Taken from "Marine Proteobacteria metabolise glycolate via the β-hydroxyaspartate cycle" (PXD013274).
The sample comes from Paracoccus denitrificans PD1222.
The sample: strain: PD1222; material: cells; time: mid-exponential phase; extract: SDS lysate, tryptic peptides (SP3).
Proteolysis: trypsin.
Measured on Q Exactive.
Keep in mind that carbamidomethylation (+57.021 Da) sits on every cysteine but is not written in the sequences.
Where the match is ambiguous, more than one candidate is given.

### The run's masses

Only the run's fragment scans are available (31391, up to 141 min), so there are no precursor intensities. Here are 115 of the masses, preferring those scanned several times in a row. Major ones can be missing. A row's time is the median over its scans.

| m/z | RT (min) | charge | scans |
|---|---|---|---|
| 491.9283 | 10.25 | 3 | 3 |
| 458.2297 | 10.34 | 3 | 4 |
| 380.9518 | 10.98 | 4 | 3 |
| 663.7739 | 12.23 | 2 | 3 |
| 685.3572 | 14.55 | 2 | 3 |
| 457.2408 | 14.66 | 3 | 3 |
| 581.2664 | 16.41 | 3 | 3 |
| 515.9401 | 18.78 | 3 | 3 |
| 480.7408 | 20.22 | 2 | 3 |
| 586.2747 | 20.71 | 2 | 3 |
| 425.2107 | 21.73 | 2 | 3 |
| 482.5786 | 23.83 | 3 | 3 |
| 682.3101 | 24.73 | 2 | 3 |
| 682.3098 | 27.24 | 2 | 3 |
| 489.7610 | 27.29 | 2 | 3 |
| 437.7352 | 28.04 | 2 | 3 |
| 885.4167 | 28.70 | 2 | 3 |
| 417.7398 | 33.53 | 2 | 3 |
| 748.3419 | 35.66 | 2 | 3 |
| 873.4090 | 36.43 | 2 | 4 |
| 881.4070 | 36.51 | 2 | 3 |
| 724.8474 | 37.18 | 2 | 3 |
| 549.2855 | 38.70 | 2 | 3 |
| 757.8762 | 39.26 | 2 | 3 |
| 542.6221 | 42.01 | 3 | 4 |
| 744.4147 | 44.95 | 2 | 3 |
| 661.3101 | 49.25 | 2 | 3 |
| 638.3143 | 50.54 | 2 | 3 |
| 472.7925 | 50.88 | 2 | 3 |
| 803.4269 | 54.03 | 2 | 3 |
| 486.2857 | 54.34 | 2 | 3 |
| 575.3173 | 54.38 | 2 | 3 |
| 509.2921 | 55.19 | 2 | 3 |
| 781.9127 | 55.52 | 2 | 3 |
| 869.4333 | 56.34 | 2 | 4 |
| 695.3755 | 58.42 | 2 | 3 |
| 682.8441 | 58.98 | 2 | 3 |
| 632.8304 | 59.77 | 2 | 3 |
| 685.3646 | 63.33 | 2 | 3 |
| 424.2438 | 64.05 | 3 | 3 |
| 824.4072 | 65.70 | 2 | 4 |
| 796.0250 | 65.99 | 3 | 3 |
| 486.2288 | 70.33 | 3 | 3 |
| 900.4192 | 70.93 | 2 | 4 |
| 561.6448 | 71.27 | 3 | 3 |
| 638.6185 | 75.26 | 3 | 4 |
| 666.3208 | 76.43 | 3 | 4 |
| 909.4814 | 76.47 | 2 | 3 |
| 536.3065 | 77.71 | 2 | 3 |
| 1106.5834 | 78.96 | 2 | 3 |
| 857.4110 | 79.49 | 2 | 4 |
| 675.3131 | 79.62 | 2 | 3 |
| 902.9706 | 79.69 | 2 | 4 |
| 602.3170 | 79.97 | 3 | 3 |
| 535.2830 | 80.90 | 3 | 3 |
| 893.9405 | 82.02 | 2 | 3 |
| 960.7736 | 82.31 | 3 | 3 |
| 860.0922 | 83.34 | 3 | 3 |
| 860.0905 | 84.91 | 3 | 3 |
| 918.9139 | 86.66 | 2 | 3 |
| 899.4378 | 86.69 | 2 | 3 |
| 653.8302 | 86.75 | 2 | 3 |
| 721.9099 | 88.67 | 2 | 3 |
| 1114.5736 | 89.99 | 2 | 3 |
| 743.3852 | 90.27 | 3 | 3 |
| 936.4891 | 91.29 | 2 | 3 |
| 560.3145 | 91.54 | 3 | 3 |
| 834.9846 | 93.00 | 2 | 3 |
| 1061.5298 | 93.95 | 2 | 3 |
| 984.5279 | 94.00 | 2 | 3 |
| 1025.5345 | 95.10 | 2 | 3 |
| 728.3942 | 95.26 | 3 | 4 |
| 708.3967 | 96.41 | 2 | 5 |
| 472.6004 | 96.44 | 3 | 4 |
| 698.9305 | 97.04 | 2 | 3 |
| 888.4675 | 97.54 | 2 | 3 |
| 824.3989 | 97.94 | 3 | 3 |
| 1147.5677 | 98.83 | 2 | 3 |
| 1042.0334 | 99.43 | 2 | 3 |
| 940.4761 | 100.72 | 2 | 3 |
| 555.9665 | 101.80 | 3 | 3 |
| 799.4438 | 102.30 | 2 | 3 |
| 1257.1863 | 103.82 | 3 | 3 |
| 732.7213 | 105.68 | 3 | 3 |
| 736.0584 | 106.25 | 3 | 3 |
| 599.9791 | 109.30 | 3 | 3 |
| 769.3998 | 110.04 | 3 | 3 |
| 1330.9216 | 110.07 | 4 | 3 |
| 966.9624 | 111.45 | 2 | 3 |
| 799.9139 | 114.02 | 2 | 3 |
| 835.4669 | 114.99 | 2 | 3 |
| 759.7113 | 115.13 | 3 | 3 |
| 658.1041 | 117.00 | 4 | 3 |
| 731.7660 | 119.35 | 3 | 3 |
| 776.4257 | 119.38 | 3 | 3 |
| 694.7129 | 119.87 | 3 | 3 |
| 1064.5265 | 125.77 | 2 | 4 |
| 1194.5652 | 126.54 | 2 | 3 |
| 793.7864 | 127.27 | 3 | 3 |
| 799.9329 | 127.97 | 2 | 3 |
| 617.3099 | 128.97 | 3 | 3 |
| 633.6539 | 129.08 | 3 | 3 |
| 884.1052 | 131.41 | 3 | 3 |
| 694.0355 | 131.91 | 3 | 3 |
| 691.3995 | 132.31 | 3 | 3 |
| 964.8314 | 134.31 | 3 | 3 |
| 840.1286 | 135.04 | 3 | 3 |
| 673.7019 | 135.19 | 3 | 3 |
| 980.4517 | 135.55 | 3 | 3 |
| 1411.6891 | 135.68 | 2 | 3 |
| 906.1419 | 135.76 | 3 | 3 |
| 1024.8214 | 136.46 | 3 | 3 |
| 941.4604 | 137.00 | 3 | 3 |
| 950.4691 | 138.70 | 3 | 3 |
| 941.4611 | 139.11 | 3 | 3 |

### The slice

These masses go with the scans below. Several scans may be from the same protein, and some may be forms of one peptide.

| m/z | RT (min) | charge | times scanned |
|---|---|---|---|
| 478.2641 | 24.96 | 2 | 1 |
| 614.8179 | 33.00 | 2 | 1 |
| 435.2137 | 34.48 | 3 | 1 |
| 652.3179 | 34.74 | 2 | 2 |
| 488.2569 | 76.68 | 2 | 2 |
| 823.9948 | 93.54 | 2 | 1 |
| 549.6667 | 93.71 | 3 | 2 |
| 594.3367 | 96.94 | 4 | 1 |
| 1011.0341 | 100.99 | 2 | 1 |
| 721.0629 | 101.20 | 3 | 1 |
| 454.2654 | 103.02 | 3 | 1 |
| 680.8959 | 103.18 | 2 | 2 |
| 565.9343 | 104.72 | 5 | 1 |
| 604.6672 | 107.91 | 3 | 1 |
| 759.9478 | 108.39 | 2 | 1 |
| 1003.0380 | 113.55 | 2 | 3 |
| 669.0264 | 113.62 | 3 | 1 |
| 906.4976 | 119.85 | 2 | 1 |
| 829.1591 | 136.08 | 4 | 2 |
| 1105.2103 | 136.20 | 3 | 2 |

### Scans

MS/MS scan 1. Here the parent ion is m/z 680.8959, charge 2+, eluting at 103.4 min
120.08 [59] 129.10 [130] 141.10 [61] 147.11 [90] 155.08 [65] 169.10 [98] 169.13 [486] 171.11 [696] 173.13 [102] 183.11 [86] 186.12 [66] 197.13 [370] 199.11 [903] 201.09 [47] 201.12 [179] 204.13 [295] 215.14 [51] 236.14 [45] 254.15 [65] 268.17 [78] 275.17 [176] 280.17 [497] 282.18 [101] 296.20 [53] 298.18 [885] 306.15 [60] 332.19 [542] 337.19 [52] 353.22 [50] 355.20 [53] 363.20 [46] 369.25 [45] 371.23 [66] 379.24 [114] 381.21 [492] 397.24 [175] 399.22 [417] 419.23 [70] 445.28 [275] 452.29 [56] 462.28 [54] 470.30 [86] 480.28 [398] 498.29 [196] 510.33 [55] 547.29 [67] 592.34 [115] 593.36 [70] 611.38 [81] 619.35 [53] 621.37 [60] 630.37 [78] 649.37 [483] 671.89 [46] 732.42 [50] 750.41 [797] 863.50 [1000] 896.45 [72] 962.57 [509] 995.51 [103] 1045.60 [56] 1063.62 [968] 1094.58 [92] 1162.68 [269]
Top candidate: TPVTVITGFLGAGK [99%]
Peak annotations:
120.08  Imm-F
129.10  y1-H2O
147.11  y1
169.13  internal PV-CO
171.11  a2
173.13  internal VT-CO
183.11  internal VT-H2O
186.12  y2-H2O
197.13  internal PV
199.11  b2
201.12  internal VT
204.13  y2
215.14  internal IT
275.17  y3
280.17  b3-H2O
298.18  b3
306.15  internal TGF
332.19  y4
371.23  a4
381.21  b4-H2O
397.24  internal PVTV
399.22  b4
419.23  internal ITGF
445.28  y5
470.30  a5
480.28  b5-H2O
498.29  b5
592.34  y6
593.36  b6-H2O
611.38  b6
621.37  y13-H2O²⁺
630.37  y13²⁺
649.37  y7
671.89  precursor-H2O²⁺
750.41  y8
863.50  y9
962.57  y10
1045.60  y11-H2O
1063.62  y11
1162.68  y12

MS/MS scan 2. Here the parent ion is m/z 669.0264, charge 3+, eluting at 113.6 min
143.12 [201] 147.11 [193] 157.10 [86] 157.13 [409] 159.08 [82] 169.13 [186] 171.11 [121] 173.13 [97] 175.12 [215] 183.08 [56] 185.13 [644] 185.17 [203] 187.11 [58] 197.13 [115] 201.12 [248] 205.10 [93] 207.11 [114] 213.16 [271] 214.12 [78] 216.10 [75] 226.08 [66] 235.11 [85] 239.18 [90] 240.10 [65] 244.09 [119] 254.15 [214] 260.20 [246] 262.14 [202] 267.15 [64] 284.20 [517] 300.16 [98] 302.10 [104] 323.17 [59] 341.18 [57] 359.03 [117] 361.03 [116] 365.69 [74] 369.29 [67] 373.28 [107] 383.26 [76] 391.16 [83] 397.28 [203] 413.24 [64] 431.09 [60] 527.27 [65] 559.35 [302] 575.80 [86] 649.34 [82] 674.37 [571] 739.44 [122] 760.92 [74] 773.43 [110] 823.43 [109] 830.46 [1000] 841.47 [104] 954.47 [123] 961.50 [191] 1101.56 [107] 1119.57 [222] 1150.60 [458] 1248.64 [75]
Top candidate: LAVLVNEFGTMGVDGEILK [99%]
Peak annotations:
143.12  internal AV-CO
147.11  y1
157.10  internal GV
157.13  a2
159.08  internal GT
171.11  internal AV
185.13  b2
185.17  internal VL-CO
205.10  internal FG
213.16  internal VL
214.12  internal VN
216.10  internal NE-CO
226.08  internal NE-H2O
244.09  internal NE
260.20  y2
284.20  b3
300.16  internal GEI
302.10  internal DGE
369.29  a4
373.28  y3
383.26  internal AVLV
391.16  internal NEF
397.28  b4
559.35  y5
674.37  y6
739.44  b7
773.43  y7
830.46  y8
961.50  y9
1101.56  y11-H2O
1119.57  y11
1248.64  y12-H2O

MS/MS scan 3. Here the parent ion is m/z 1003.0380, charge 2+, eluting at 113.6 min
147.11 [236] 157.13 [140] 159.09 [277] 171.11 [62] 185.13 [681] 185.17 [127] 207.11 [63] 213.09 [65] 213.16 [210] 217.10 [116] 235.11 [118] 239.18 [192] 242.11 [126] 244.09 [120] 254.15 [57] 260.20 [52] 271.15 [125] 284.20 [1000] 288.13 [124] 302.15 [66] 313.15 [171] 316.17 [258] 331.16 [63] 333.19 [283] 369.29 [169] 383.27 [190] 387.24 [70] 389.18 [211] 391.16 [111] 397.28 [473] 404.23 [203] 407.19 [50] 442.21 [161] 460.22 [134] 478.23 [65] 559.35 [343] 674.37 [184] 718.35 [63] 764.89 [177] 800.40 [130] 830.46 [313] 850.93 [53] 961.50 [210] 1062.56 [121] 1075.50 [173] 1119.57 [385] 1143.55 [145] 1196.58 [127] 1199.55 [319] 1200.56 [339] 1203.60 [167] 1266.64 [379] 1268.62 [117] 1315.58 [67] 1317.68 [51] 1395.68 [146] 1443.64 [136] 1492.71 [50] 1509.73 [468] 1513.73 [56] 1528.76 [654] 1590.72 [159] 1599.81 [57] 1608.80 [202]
The same neutral mass as scan 2, at another charge and at about the same time. Recurring here: that scan's b4, y1, y2, y5, y6, y8, y9 and y11.
Top candidate: LAVLVNEFGTMGVDGEILK [99%]
Peak annotations:
147.11  y1
157.13  a2
171.11  internal AV
185.13  b2
185.17  internal VL-CO
213.16  internal VL
244.09  internal NE
260.20  y2
284.20  b3
369.29  a4
383.27  internal AVLV
389.18  internal TMGV
391.16  internal NEF
397.28  b4
559.35  y5
674.37  y6
830.46  y8
961.50  y9
1119.57  y11
1266.64  y12
1395.68  y13
1492.71  y14-NH3
1509.73  y14
1608.80  y15

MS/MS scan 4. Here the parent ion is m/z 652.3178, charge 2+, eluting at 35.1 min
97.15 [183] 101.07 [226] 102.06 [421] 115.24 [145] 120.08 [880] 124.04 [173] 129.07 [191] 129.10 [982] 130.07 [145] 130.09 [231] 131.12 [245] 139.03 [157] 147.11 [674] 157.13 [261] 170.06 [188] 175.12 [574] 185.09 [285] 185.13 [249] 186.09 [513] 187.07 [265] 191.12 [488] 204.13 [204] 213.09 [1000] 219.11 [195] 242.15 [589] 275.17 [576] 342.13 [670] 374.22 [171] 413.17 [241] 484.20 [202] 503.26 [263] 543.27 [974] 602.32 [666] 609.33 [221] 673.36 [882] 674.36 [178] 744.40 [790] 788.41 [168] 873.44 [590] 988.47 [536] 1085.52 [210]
Top candidate: FAPDEAAVEAQR [99%]
Peak annotations:
101.07  Imm-Q
102.06  Imm-E
120.08  Imm-F
175.12  y1
185.09  internal PD-CO
191.12  a2
213.09  internal PD
219.11  b2
242.15  internal AAV
342.13  internal PDE
374.22  y3
413.17  internal APDE
484.20  internal PDEAA
503.26  y4
543.27  y10²⁺
602.32  y5
673.36  y6
744.40  y7
873.44  y8
988.47  y9
1085.52  y10

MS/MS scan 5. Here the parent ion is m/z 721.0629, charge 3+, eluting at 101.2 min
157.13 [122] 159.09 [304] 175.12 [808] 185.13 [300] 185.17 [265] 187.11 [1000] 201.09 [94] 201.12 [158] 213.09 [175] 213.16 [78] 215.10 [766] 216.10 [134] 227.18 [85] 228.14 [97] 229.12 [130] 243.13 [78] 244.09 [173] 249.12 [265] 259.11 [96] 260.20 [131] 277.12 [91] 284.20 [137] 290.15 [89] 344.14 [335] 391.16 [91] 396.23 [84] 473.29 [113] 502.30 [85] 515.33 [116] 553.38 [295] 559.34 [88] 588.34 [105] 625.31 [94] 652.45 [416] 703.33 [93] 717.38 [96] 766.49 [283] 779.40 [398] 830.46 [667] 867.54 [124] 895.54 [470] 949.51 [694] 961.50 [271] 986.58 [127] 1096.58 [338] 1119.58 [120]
Against scan 3, this peptide measures about 156.11 Da heavier. The peaks in common include scan 3's y2, y5, y8, y9 and y11. Shifted by that mass: that scan's b4 to 553.38 (b5 here).
Top candidate: RLAVLVNEFGTMGVDGEILK [90%]
Peak annotations:
260.20  y2
284.20  internal LAV
391.16  internal NEF
553.38  b5
559.34  y5
625.31  y12-NH3²⁺
652.45  b6
766.49  b7
830.46  y8
867.54  a8
895.54  b8
961.50  y9
1119.58  y11

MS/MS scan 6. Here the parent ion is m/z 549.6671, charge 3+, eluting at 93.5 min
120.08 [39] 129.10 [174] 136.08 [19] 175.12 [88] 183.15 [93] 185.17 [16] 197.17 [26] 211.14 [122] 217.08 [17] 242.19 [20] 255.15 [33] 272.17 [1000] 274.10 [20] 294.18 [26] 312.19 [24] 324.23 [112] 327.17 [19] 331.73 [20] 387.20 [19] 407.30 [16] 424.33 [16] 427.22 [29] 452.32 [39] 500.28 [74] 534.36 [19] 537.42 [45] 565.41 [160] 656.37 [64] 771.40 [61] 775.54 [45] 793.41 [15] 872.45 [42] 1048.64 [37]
Top candidate: KLPILPLTDGVIDPR [99%]
Peak annotations:
175.12  y1
183.15  internal LP-CO
211.14  internal LP
217.08  internal TD
242.19  b2
255.15  y2-NH3
272.17  y2
274.10  internal TDG
294.18  internal PLT-H2O
312.19  internal PLT
324.23  internal LPI
331.73  b6²⁺
387.20  y3
424.33  a4
427.22  internal PLTD
452.32  b4
500.28  y4
534.36  internal PILPL
537.42  a5
565.41  b5
656.37  y6
771.40  y7
775.54  b7
872.45  y8
1048.64  b10

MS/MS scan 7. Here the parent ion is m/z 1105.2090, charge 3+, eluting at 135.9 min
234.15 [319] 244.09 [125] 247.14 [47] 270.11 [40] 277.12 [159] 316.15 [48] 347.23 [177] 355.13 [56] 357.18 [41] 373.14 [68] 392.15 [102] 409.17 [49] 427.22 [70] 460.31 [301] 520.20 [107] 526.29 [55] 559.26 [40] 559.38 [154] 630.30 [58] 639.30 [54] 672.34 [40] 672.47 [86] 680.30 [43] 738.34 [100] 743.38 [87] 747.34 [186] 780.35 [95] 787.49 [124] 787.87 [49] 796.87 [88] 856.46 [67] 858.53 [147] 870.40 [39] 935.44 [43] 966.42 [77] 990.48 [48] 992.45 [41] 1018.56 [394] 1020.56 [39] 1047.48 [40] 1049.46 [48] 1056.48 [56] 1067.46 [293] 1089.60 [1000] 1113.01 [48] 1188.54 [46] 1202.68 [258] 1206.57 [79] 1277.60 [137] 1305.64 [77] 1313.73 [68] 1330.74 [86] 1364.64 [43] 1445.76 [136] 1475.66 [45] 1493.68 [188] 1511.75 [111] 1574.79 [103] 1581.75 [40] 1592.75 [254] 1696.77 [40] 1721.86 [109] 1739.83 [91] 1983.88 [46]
Top candidate: ATDPSLDHETPLSEVFEDQIACADIVLLSK [99%]
Peak annotations:
234.15  y2
244.09  internal DQ
247.14  internal VF
270.11  b3-H2O
277.12  internal FE
316.15  internal SLD
347.23  y3
355.13  internal EDQ-H2O
357.18  internal DQI
373.14  internal EDQ
392.15  internal FED
427.22  internal PLSE
460.31  y4
520.20  internal FEDQ
526.29  internal PLSEV
559.38  y5
630.30  b12-H2O²⁺
639.30  b12²⁺
672.47  y6
738.34  b14-H2O²⁺
747.34  b14²⁺
787.49  y7
787.87  b15-H2O²⁺
796.87  b15²⁺
858.53  y8
870.40  b16²⁺
966.42  b9
992.45  b18²⁺
1018.56  y9
1047.48  b19-H2O²⁺
1049.46  b10-H2O
1056.48  b19²⁺
1067.46  b10
1089.60  y10
1113.01  b20²⁺
1202.68  y11
1277.60  b12
1313.73  y12-NH3
1330.74  y12
1364.64  b13
1445.76  y13
1475.66  b14-H2O
1493.68  b14
1592.75  b15
1739.83  b16
1983.88  b18

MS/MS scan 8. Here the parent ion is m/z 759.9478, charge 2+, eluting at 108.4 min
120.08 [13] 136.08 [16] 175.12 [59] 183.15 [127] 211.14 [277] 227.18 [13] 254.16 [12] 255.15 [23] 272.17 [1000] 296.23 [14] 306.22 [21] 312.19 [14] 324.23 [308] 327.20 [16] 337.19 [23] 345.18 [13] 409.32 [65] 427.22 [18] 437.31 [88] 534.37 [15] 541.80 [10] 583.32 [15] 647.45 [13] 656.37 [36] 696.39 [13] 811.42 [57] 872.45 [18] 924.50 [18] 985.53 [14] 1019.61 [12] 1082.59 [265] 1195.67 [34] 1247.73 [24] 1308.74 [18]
Compared with scan 6, this peptide measures about 128.10 Da lighter. Recurring here: scan 6's y1, y2, y6 and y8. Shifted by that mass: that scan's b4 to 324.23 (b3 here), b5 to 437.31 (b4 here), b7 to 647.45 (b6 here).
Top candidate: LPILPLTDGVIDPR [99%]
Peak annotations:
175.12  y1
183.15  a2
211.14  b2
227.18  internal IL
254.16  y2-H2O
255.15  y2-NH3
272.17  y2
296.23  a3
306.22  b3-H2O
312.19  internal PLT
324.23  b3
409.32  a4
427.22  internal PLTD
437.31  b4
534.37  b5
541.80  y10²⁺
647.45  b6
656.37  y6
872.45  y8
985.53  y9
1019.61  b10
1082.59  y10
1195.67  y11
1247.73  b12
1308.74  y12

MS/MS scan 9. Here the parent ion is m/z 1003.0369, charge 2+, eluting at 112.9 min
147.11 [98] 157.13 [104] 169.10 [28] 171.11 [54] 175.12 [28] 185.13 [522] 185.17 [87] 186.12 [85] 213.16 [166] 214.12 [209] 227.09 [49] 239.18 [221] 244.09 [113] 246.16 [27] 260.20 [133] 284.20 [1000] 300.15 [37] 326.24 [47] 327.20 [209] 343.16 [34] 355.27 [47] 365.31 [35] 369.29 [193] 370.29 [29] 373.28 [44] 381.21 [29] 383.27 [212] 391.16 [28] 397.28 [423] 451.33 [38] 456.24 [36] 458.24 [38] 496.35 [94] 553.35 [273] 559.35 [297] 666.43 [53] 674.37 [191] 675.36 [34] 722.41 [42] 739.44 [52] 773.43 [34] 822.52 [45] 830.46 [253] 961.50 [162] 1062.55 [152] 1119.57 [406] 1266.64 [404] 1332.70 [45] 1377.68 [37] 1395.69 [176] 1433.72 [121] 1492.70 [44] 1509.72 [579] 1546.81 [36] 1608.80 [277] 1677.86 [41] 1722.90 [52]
The same neutral mass as scan 2, at another charge. Shared peaks include scan 2's y1, y2, y3, y5, y6, y8, y9 and y11.
Top candidate: LAVLVNEFGTMGVDGEILK [99%]
Peak annotations:
147.11  y1
157.13  a2
171.11  internal AV
185.13  b2
185.17  internal VL-CO
186.12  internal VN-CO
213.16  internal VL
214.12  internal VN
244.09  internal NE
260.20  y2
284.20  b3
300.15  internal GEI
327.20  internal LVN
343.16  internal VNE
355.27  y3-H2O
369.29  a4
373.28  y3
383.27  internal AVLV
391.16  internal NEF
397.28  b4
456.24  internal LVNE
496.35  b5
559.35  y5
674.37  y6
722.41  b7-NH3
739.44  b7
830.46  y8
961.50  y9
1062.55  y10
1119.57  y11
1266.64  y12
1377.68  y13-H2O
1395.69  y13
1492.70  y14-NH3
1509.72  y14
1608.80  y15

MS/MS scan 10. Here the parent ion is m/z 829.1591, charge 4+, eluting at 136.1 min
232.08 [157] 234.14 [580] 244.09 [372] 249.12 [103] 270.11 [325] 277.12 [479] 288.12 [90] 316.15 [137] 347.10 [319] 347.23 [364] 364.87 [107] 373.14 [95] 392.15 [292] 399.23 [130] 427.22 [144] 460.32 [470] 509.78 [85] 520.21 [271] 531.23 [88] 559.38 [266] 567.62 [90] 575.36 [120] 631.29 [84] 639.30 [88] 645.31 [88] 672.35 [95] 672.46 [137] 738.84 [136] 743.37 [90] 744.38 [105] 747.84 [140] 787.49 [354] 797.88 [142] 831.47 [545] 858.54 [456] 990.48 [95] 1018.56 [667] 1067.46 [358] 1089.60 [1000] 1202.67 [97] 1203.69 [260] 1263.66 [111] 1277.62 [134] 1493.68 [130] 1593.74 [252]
The same neutral mass as scan 7, at another charge and at about the same time. Shared peaks include that scan's y4, y5, y6, y7, y8, y9, y10 and y11.
Top candidate: ATDPSLDHETPLSEVFEDQIACADIVLLSK [90%]
Peak annotations:
232.08  internal AC
234.14  y2
244.09  internal DQ
249.12  internal FE-CO
270.11  b3-H2O
277.12  internal FE
288.12  b3
316.15  internal SLD
347.10  internal CAD
347.23  y3
373.14  internal EDQ
392.15  internal FED
399.23  internal TPLS
427.22  internal PLSE
460.32  y4
509.78  y9²⁺
520.21  internal FEDQ
559.38  y5
639.30  b12²⁺
672.46  y6
787.49  y7
858.54  y8
1018.56  y9
1067.46  b10
1089.60  y10
1202.67  y11
1277.62  b12
1493.68  b14

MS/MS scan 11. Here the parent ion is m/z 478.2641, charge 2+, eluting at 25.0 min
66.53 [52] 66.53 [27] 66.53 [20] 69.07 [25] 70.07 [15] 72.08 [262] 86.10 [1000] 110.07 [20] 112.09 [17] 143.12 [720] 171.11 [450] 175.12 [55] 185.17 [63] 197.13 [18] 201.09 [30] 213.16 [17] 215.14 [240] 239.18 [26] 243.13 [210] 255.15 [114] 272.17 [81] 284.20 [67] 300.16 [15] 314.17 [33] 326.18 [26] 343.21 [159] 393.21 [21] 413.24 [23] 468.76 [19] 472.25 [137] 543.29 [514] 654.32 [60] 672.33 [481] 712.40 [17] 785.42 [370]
Top candidate: AVIEAEAPR [99%]
Peak annotations:
70.07  Imm-P
72.08  Imm-V
86.10  Imm-L/I
112.09  Imm-R-NH3
143.12  a2
171.11  b2
175.12  y1
185.17  internal VI-CO
201.09  internal EA
213.16  internal VI
215.14  internal IE-CO
243.13  internal IE
255.15  y2-NH3
272.17  y2
284.20  b3
314.17  internal IEA
326.18  y3-NH3
343.21  y3
393.21  y7²⁺
413.24  b4
472.25  y4
543.29  y5
654.32  y6-H2O
672.33  y6
785.42  y7

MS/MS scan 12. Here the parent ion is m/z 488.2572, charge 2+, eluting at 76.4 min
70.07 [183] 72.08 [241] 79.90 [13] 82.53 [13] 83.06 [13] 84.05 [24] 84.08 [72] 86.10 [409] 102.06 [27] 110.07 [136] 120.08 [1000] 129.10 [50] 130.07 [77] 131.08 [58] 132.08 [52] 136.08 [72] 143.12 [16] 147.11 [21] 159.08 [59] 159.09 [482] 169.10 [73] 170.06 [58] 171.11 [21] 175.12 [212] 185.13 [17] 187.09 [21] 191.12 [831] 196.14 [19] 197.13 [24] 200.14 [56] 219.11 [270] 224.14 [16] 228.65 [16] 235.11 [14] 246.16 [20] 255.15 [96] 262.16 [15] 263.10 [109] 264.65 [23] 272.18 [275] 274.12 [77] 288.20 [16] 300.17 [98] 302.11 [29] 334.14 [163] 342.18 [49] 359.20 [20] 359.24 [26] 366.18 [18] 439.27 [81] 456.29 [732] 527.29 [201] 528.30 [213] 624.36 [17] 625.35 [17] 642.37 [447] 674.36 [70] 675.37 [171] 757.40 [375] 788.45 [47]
Top candidate: AFDWPAIR [99%]
Peak annotations:
70.07  Imm-P
86.10  Imm-L/I
120.08  Imm-F
159.09  Imm-W
169.10  internal PA
175.12  y1
185.13  internal AI
191.12  a2
219.11  b2
228.65  y4²⁺
235.11  internal FD-CO
263.10  internal FD
274.12  internal DW-CO
288.20  y2
302.11  internal DW
334.14  b3
359.24  y3
439.27  y4-NH3
456.29  y4
625.35  y5-NH3
642.37  y5
757.40  y6

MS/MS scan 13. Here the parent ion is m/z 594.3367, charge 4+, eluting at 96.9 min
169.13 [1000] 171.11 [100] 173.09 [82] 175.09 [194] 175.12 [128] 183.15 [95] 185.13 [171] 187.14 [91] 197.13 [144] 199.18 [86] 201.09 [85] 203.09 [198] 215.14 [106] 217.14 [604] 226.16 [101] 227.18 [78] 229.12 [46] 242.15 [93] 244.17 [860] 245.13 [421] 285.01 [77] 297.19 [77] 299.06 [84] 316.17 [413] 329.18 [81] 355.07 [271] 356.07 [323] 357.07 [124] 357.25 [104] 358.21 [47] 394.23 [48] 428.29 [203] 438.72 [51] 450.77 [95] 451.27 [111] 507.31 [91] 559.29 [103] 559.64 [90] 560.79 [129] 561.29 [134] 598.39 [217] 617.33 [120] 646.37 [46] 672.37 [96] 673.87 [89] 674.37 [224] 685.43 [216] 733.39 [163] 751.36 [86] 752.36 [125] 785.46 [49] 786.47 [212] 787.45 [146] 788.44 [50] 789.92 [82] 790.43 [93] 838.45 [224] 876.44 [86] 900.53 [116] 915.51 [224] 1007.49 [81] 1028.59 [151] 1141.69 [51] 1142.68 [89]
Top candidate: LMAMPVKPDHILIETSGLALPK [99%]
Peak annotations:
217.14  a2
226.16  y2-H2O
242.15  internal GLA
244.17  y2
245.13  b2
316.17  b3
329.18  internal SGLA
357.25  y3
428.29  y4
560.79  b10²⁺
561.29  b10²⁺+i
598.39  y6
617.33  b11²⁺
673.87  b12²⁺
674.37  internal PVKPDH
685.43  y7
786.47  y8
915.51  y9
1028.59  y10
1141.69  y11

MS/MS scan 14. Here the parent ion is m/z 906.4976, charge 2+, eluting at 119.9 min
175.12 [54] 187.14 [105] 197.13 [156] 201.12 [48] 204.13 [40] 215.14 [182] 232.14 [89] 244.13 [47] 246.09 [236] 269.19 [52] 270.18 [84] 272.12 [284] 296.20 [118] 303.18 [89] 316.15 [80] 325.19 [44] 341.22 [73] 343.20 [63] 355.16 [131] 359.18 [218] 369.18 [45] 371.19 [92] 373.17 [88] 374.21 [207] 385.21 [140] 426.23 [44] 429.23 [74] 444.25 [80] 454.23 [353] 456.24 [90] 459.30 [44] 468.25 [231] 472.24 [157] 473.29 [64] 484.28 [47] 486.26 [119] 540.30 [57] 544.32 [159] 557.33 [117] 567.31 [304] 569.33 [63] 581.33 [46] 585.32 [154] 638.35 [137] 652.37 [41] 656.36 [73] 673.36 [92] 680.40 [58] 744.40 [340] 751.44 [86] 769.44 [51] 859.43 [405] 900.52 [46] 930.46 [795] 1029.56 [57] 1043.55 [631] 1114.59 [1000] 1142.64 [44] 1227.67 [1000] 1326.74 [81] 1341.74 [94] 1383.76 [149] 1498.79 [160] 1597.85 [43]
Top candidate: ITVDGVIALADAEAVAAGR [99%]
Peak annotations:
175.12  y1
187.14  a2
197.13  b2-H2O
201.12  internal TV
215.14  b2
232.14  y2
270.18  internal GVI
272.12  internal VDG
296.20  b3-H2O
303.18  y3
316.15  internal TVD
341.22  internal GVIA
371.19  internal VDGV
373.17  internal TVDG
374.21  y4
385.21  internal DGVI
429.23  b4
468.25  b5-H2O
486.26  b5
544.32  y6
557.33  a6
567.31  b6-H2O
585.32  b6
673.36  y7
680.40  b7-H2O
744.40  y8
751.44  b8-H2O
769.44  b8
859.43  y9
930.46  y10
1043.55  y11
1114.59  y12
1227.67  y13
1326.74  y14
1383.76  y15
1498.79  y16
1597.85  y17
Likely interfering peptide: MNLIAQLEAEQIAALGK, 2+, precursor 907.00. Ions: y2 204.13, b2 246.09, b3 359.18, y5 459.30, y9 900.52, y10 1029.56, y11 1142.64, y13 1341.74

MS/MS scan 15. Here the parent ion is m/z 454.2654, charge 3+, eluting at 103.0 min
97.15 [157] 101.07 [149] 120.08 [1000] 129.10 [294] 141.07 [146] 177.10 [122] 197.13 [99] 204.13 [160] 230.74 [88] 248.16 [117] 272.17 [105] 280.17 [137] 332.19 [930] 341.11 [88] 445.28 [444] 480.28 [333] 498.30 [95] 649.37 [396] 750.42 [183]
The same neutral mass as scan 1, in a different charge state and at about the same time. Recurring here: that scan's b5, y2, y4, y5, y7 and y8.
Top candidate: TPVTVITGFLGAGK [90%]
Peak annotations:
120.08  Imm-F
129.10  y1-H2O
197.13  internal PV
204.13  y2
280.17  b3-H2O
332.19  y4
445.28  y5
480.28  b5-H2O
498.30  b5
649.37  y7
750.42  y8

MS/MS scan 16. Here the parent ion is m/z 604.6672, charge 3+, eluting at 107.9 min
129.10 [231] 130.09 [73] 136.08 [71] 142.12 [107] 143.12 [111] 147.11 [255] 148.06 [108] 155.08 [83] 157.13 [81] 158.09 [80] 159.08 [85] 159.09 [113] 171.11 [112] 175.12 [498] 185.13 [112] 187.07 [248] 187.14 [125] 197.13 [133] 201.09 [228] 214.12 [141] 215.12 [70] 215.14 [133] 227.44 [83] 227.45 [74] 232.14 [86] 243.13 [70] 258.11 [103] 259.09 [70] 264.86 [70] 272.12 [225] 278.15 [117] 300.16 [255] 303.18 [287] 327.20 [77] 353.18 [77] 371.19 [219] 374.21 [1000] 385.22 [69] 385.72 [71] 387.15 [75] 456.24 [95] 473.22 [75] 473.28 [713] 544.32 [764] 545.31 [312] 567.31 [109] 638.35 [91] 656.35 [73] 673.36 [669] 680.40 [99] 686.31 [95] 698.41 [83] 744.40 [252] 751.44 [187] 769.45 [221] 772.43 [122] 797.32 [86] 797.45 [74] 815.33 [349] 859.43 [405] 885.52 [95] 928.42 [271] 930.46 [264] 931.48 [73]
Same neutral mass as scan 14, at another charge, but 12 min earlier. Shared peaks include that scan's y2, y3, y4, y6, y7, y8, y9 and y10.
Top candidate: ITVDGVIALADAEAVAAGR [99%]
Peak annotations:
143.12  internal AV-CO
157.13  internal IA-CO
158.09  y1-NH3
159.08  internal AD-CO
171.11  internal AV
175.12  y1
185.13  internal IA
187.07  internal AD
187.14  a2
197.13  b2-H2O
201.09  internal AE
215.12  y2-NH3
215.14  b2
232.14  y2
258.11  internal ADA
272.12  internal VDG
300.16  internal LAD
303.18  y3
371.19  internal VDGV
374.21  y4
387.15  internal ADAE
473.28  y5
544.32  y6
567.31  b6-H2O
673.36  y7
680.40  b7-H2O
698.41  b7
744.40  y8
751.44  b8-H2O
769.45  b8
859.43  y9
930.46  y10

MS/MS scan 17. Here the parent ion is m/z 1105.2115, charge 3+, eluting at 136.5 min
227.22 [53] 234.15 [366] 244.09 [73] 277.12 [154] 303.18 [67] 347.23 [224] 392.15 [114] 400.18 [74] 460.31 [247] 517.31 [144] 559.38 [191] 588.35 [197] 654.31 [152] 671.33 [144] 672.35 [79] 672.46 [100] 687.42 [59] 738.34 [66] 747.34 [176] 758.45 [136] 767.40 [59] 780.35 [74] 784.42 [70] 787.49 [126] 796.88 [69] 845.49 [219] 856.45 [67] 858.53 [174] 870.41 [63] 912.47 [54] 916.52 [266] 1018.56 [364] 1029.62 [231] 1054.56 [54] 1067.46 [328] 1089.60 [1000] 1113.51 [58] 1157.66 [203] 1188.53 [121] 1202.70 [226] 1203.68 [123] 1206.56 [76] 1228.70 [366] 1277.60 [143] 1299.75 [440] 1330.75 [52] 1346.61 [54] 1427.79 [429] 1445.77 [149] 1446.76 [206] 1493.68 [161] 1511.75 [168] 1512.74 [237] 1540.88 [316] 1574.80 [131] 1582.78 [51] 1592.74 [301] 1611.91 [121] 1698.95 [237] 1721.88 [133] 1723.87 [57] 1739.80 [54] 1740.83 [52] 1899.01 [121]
The same neutral mass as scan 10, at another charge and at about the same time. Recurring here: scan 10's y4, y5, y6, y7, y8, y9, y10 and y11.
Top candidate: ATDPSLDHETPLSEVFEDQIACADIVLLSK [99%]
Peak annotations:
234.15  y2
244.09  internal DQ
277.12  internal FE
347.23  y3
392.15  internal FED
460.31  y4
559.38  y5
672.46  y6
738.34  b14-H2O²⁺
747.34  b14²⁺
787.49  y7
796.88  b15²⁺
858.53  y8
870.41  b16²⁺
1018.56  y9
1067.46  b10
1089.60  y10
1202.70  y11
1277.60  b12
1330.75  y12
1346.61  b13-H2O
1445.77  y13
1446.76  y13+i
1493.68  b14
1574.80  y14
1592.74  b15
1721.88  y15
1739.80  b16

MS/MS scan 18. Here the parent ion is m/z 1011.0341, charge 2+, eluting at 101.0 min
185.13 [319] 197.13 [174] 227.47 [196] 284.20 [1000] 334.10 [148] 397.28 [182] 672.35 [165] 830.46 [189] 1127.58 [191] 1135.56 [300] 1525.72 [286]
Compared with scan 3, this peptide measures about 15.99 Da heavier. The peaks in common include scan 3's b2, b3, b4 and y8. Moved by the same mass: scan 3's y11 to 1135.56, y14 to 1525.72.
Top candidate: LAVLVNEFGTM[Oxidation]GVDGEILK [90%]
Peak annotations:
185.13  b2
284.20  b3
397.28  b4
830.46  y8
1135.56  y11
1525.72  y14

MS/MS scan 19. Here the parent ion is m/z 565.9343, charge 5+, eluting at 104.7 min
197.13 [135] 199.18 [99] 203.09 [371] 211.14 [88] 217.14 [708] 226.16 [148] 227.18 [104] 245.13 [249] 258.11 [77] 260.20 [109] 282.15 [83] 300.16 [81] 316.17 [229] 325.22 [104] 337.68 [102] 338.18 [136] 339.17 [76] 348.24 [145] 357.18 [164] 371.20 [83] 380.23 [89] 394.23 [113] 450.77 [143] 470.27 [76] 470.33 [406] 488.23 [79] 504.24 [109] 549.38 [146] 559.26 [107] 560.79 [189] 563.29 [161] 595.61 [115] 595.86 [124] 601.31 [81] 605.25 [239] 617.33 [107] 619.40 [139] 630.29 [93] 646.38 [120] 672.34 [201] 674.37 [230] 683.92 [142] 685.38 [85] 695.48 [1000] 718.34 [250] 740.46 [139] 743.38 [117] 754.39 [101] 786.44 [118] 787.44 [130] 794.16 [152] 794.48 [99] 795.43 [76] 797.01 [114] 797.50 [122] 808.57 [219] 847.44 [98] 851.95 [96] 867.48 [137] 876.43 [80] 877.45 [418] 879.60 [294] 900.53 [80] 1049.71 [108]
Against scan 13, the neutral mass is about 451.32 Da heavier. Recurring here: scan 13's b2, b3, b10²⁺ and b11²⁺. Shifted by that mass: that scan's y2 to 695.48 (y6 here), y3 to 808.57 (y7 here), y4 to 879.60 (y8 here), y6 to 1049.71 (y10 here).
Top candidate: LMAMPVKPDHILIETSGLALPKPLLK [99%]
Peak annotations:
197.13  internal PV
199.18  internal IL-CO
203.09  internal MA
211.14  internal LP
217.14  a2
226.16  internal KP
227.18  internal IL
245.13  b2
260.20  y2
316.17  b3
325.22  internal PVK
348.24  y6²⁺
470.33  y4
549.38  internal PKPLL
560.79  b10²⁺
617.33  b11²⁺
619.40  y12²⁺
674.37  internal PVKPDH
683.92  y13²⁺
695.48  y6
740.46  y14²⁺
797.01  y15²⁺
797.50  y15²⁺+i
808.57  y7
879.60  y8
1049.71  y10

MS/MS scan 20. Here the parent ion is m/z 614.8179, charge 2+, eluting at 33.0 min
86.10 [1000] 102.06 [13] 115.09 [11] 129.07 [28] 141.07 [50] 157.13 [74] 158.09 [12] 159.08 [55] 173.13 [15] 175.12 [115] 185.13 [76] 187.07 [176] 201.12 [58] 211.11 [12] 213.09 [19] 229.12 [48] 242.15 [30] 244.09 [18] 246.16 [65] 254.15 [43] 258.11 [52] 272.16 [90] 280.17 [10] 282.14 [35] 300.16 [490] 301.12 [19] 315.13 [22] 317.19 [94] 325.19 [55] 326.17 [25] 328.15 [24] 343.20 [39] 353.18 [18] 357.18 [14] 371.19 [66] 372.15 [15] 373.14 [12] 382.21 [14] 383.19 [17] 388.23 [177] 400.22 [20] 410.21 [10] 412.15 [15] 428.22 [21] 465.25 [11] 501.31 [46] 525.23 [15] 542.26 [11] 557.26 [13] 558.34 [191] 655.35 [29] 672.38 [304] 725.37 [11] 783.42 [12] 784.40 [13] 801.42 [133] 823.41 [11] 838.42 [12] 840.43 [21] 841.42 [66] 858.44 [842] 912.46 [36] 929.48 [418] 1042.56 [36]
Top candidate: ADLAGENGLAAAR [99%]
Peak annotations:
86.10  Imm-L/I
102.06  Imm-E
129.07  internal AG
157.13  internal LA-CO
158.09  y1-NH3
159.08  a2
175.12  y1
185.13  internal LA
187.07  b2
201.12  internal DL-CO
229.12  internal DL
242.15  internal LAG
244.09  internal EN
246.16  y2
258.11  internal AGE
272.16  a3
282.14  b3-H2O
300.16  b3
301.12  internal GEN
317.19  y3
343.20  a4
353.18  b4-H2O
357.18  internal DLAG
371.19  b4
372.15  internal AGEN
388.23  y4
400.22  a5
410.21  b5-H2O
428.22  b5
465.25  y10²⁺
501.31  y5
557.26  b6
558.34  y6
655.35  y7-NH3
672.38  y7
783.42  y8-H2O
784.40  y8-NH3
801.42  y8
840.43  y9-H2O
858.44  y9
912.46  y10-NH3
929.48  y10
1042.56  y11

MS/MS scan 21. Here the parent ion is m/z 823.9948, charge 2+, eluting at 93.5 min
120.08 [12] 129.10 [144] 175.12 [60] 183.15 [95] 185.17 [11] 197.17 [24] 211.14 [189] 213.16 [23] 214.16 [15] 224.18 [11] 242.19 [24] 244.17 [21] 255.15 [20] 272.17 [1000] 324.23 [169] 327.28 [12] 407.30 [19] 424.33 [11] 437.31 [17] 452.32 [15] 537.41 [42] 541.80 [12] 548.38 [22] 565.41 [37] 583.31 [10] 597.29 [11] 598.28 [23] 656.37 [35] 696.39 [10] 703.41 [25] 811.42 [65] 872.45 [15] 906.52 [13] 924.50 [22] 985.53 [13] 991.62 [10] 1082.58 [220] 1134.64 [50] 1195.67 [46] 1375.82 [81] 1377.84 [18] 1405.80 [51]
Same neutral mass as scan 6, at another charge and at about the same time. Shared peaks include that scan's b2, b4, b5, y1, y2, y6 and y8.
Top candidate: KLPILPLTDGVIDPR [99%]
Peak annotations:
175.12  y1
183.15  internal LP-CO
185.17  internal VI-CO
211.14  internal LP
213.16  internal VI
224.18  b2-H2O
242.19  b2
255.15  y2-NH3
272.17  y2
324.23  internal LPI
424.33  a4
437.31  internal LPIL
452.32  b4
537.41  a5
541.80  y10²⁺
548.38  b5-NH3
565.41  b5
583.31  internal PLTDGV
656.37  y6
703.41  y13²⁺
872.45  y8
985.53  y9
991.62  b9
1082.58  y10
1195.67  y11
1375.82  b13
1405.80  y13

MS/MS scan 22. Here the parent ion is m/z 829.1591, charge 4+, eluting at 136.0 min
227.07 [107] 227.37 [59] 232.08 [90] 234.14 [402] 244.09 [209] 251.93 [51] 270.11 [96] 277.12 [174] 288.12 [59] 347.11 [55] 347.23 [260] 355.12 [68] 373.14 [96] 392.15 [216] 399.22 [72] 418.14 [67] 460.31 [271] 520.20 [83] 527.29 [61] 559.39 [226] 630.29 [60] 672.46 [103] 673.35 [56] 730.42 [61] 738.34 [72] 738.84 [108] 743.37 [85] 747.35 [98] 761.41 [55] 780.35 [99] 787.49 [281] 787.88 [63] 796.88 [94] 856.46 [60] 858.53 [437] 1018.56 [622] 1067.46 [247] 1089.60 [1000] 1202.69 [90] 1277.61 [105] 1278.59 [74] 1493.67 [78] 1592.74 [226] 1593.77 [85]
The same precursor as scan 10 and at about the same time. Shared peaks include scan 10's y4, y5, y6, y7, y8, y9, y10 and y11.
Top candidate: ATDPSLDHETPLSEVFEDQIACADIVLLSK [99%]
Peak annotations:
232.08  internal AC
234.14  y2
244.09  internal DQ
270.11  b3-H2O
277.12  internal FE
288.12  b3
347.23  y3
355.12  internal EDQ-H2O
373.14  internal EDQ
392.15  internal FED
399.22  internal TPLS
418.14  internal ACAD
460.31  y4
520.20  internal FEDQ
559.39  y5
630.29  b12-H2O²⁺
672.46  y6
673.35  internal PLSEVF
738.34  b14-H2O²⁺
738.84  b14-H2O²⁺+i
747.35  b14²⁺
787.49  y7
787.88  b15-H2O²⁺
796.88  b15²⁺
858.53  y8
1018.56  y9
1067.46  b10
1089.60  y10
1202.69  y11
1277.61  b12
1493.67  b14
1592.74  b15

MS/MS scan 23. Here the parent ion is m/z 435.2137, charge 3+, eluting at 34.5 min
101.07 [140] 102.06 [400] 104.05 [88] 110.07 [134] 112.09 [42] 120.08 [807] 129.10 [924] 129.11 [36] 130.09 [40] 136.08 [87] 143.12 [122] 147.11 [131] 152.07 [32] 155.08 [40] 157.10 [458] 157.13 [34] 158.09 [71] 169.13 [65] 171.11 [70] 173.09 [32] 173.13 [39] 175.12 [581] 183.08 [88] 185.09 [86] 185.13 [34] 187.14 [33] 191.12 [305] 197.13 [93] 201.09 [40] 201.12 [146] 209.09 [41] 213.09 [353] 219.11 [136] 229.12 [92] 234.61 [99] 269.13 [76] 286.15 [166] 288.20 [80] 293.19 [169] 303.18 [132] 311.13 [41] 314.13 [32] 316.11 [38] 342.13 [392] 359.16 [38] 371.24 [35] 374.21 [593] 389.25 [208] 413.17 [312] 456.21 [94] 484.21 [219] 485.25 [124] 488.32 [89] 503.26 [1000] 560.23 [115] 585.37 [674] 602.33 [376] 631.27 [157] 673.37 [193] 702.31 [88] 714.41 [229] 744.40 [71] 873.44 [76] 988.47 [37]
The same neutral mass as scan 4, at another charge. Recurring here: that scan's y1, y3, y4, y5, y6, y7, y8 and y9.
Top candidate: FAPDEAAVEAQR [99%]
Peak annotations:
101.07  Imm-Q
102.06  Imm-E
112.09  Imm-R-NH3
120.08  Imm-F
129.11  Imm-R
143.12  internal AV-CO
158.09  y1-NH3
171.11  internal AV
173.09  internal EA-CO
175.12  y1
183.08  internal EA-H2O
185.09  internal PD-CO
191.12  a2
201.09  internal EA
201.12  internal VE-CO
213.09  internal PD
219.11  b2
229.12  internal VE
286.15  y2-NH3
303.18  y2
316.11  internal DEA
342.13  internal PDE
374.21  y3
413.17  internal APDE
484.21  internal PDEAA
485.25  y4-H2O
503.26  y4
560.23  b5
602.33  y5
631.27  b6
673.37  y6
702.31  b7
744.40  y7
873.44  y8
988.47  y9

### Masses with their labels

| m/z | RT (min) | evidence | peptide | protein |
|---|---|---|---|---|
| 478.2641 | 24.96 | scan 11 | AVIEAEAPR | Cobalamin biosynthesis protein CobW (A1B524) |
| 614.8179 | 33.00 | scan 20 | ADLAGENGLAAAR | Cobalamin biosynthesis protein CobW (A1B524) |
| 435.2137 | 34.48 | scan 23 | FAPDEAAVEAQR | Cobalamin biosynthesis protein CobW (A1B524) |
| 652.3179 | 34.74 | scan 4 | FAPDEAAVEAQR | Cobalamin biosynthesis protein CobW (A1B524) |
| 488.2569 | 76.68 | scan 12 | AFDWPAIR | Cobalamin biosynthesis protein CobW (A1B524) |
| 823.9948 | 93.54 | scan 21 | KLPILPLTDGVIDPR | Cobalamin biosynthesis protein CobW (A1B524) |
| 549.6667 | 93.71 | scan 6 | KLPILPLTDGVIDPR | Cobalamin biosynthesis protein CobW (A1B524) |
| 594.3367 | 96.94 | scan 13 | LMAMPVKPDHILIETSGLALPK | Cobalamin biosynthesis protein CobW (A1B524) |
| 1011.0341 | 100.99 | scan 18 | LAVLVNEFGTM[Oxidation]GVDGEILK | Cobalamin biosynthesis protein CobW (A1B524) |
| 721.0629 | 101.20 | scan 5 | RLAVLVNEFGTMGVDGEILK | Cobalamin biosynthesis protein CobW (A1B524) |
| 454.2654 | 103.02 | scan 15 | TPVTVITGFLGAGK | Cobalamin biosynthesis protein CobW (A1B524) |
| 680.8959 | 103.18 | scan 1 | TPVTVITGFLGAGK | Cobalamin biosynthesis protein CobW (A1B524) |
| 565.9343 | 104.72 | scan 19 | LMAMPVKPDHILIETSGLALPKPLLK | Cobalamin biosynthesis protein CobW (A1B524) |
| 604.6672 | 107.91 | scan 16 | ITVDGVIALADAEAVAAGR | Cobalamin biosynthesis protein CobW (A1B524) |
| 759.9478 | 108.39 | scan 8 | LPILPLTDGVIDPR | Cobalamin biosynthesis protein CobW (A1B524) |
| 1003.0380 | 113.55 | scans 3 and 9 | LAVLVNEFGTMGVDGEILK | Cobalamin biosynthesis protein CobW (A1B524) |
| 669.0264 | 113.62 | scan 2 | LAVLVNEFGTMGVDGEILK | Cobalamin biosynthesis protein CobW (A1B524) |
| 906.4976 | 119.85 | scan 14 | ITVDGVIALADAEAVAAGR | Cobalamin biosynthesis protein CobW (A1B524) |
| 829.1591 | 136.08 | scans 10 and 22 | ATDPSLDHETPLSEVFEDQIACADIVLLSK | Cobalamin biosynthesis protein CobW (A1B524) |
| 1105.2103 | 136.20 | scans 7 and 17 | ATDPSLDHETPLSEVFEDQIACADIVLLSK | Cobalamin biosynthesis protein CobW (A1B524) |

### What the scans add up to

- Scans 1, 2, 3, 4, 5, 6, 7, 8, 9, 10, 11, 12, 13, 14, 15, 16, 17, 18, 19, 20, 21, 22 and 23: 13 peptides of Cobalamin biosynthesis protein CobW (Pden_2531, A1B524). These scans cover residues 7-20, 35-54, 89-122 and 125-222 of its 344 residues.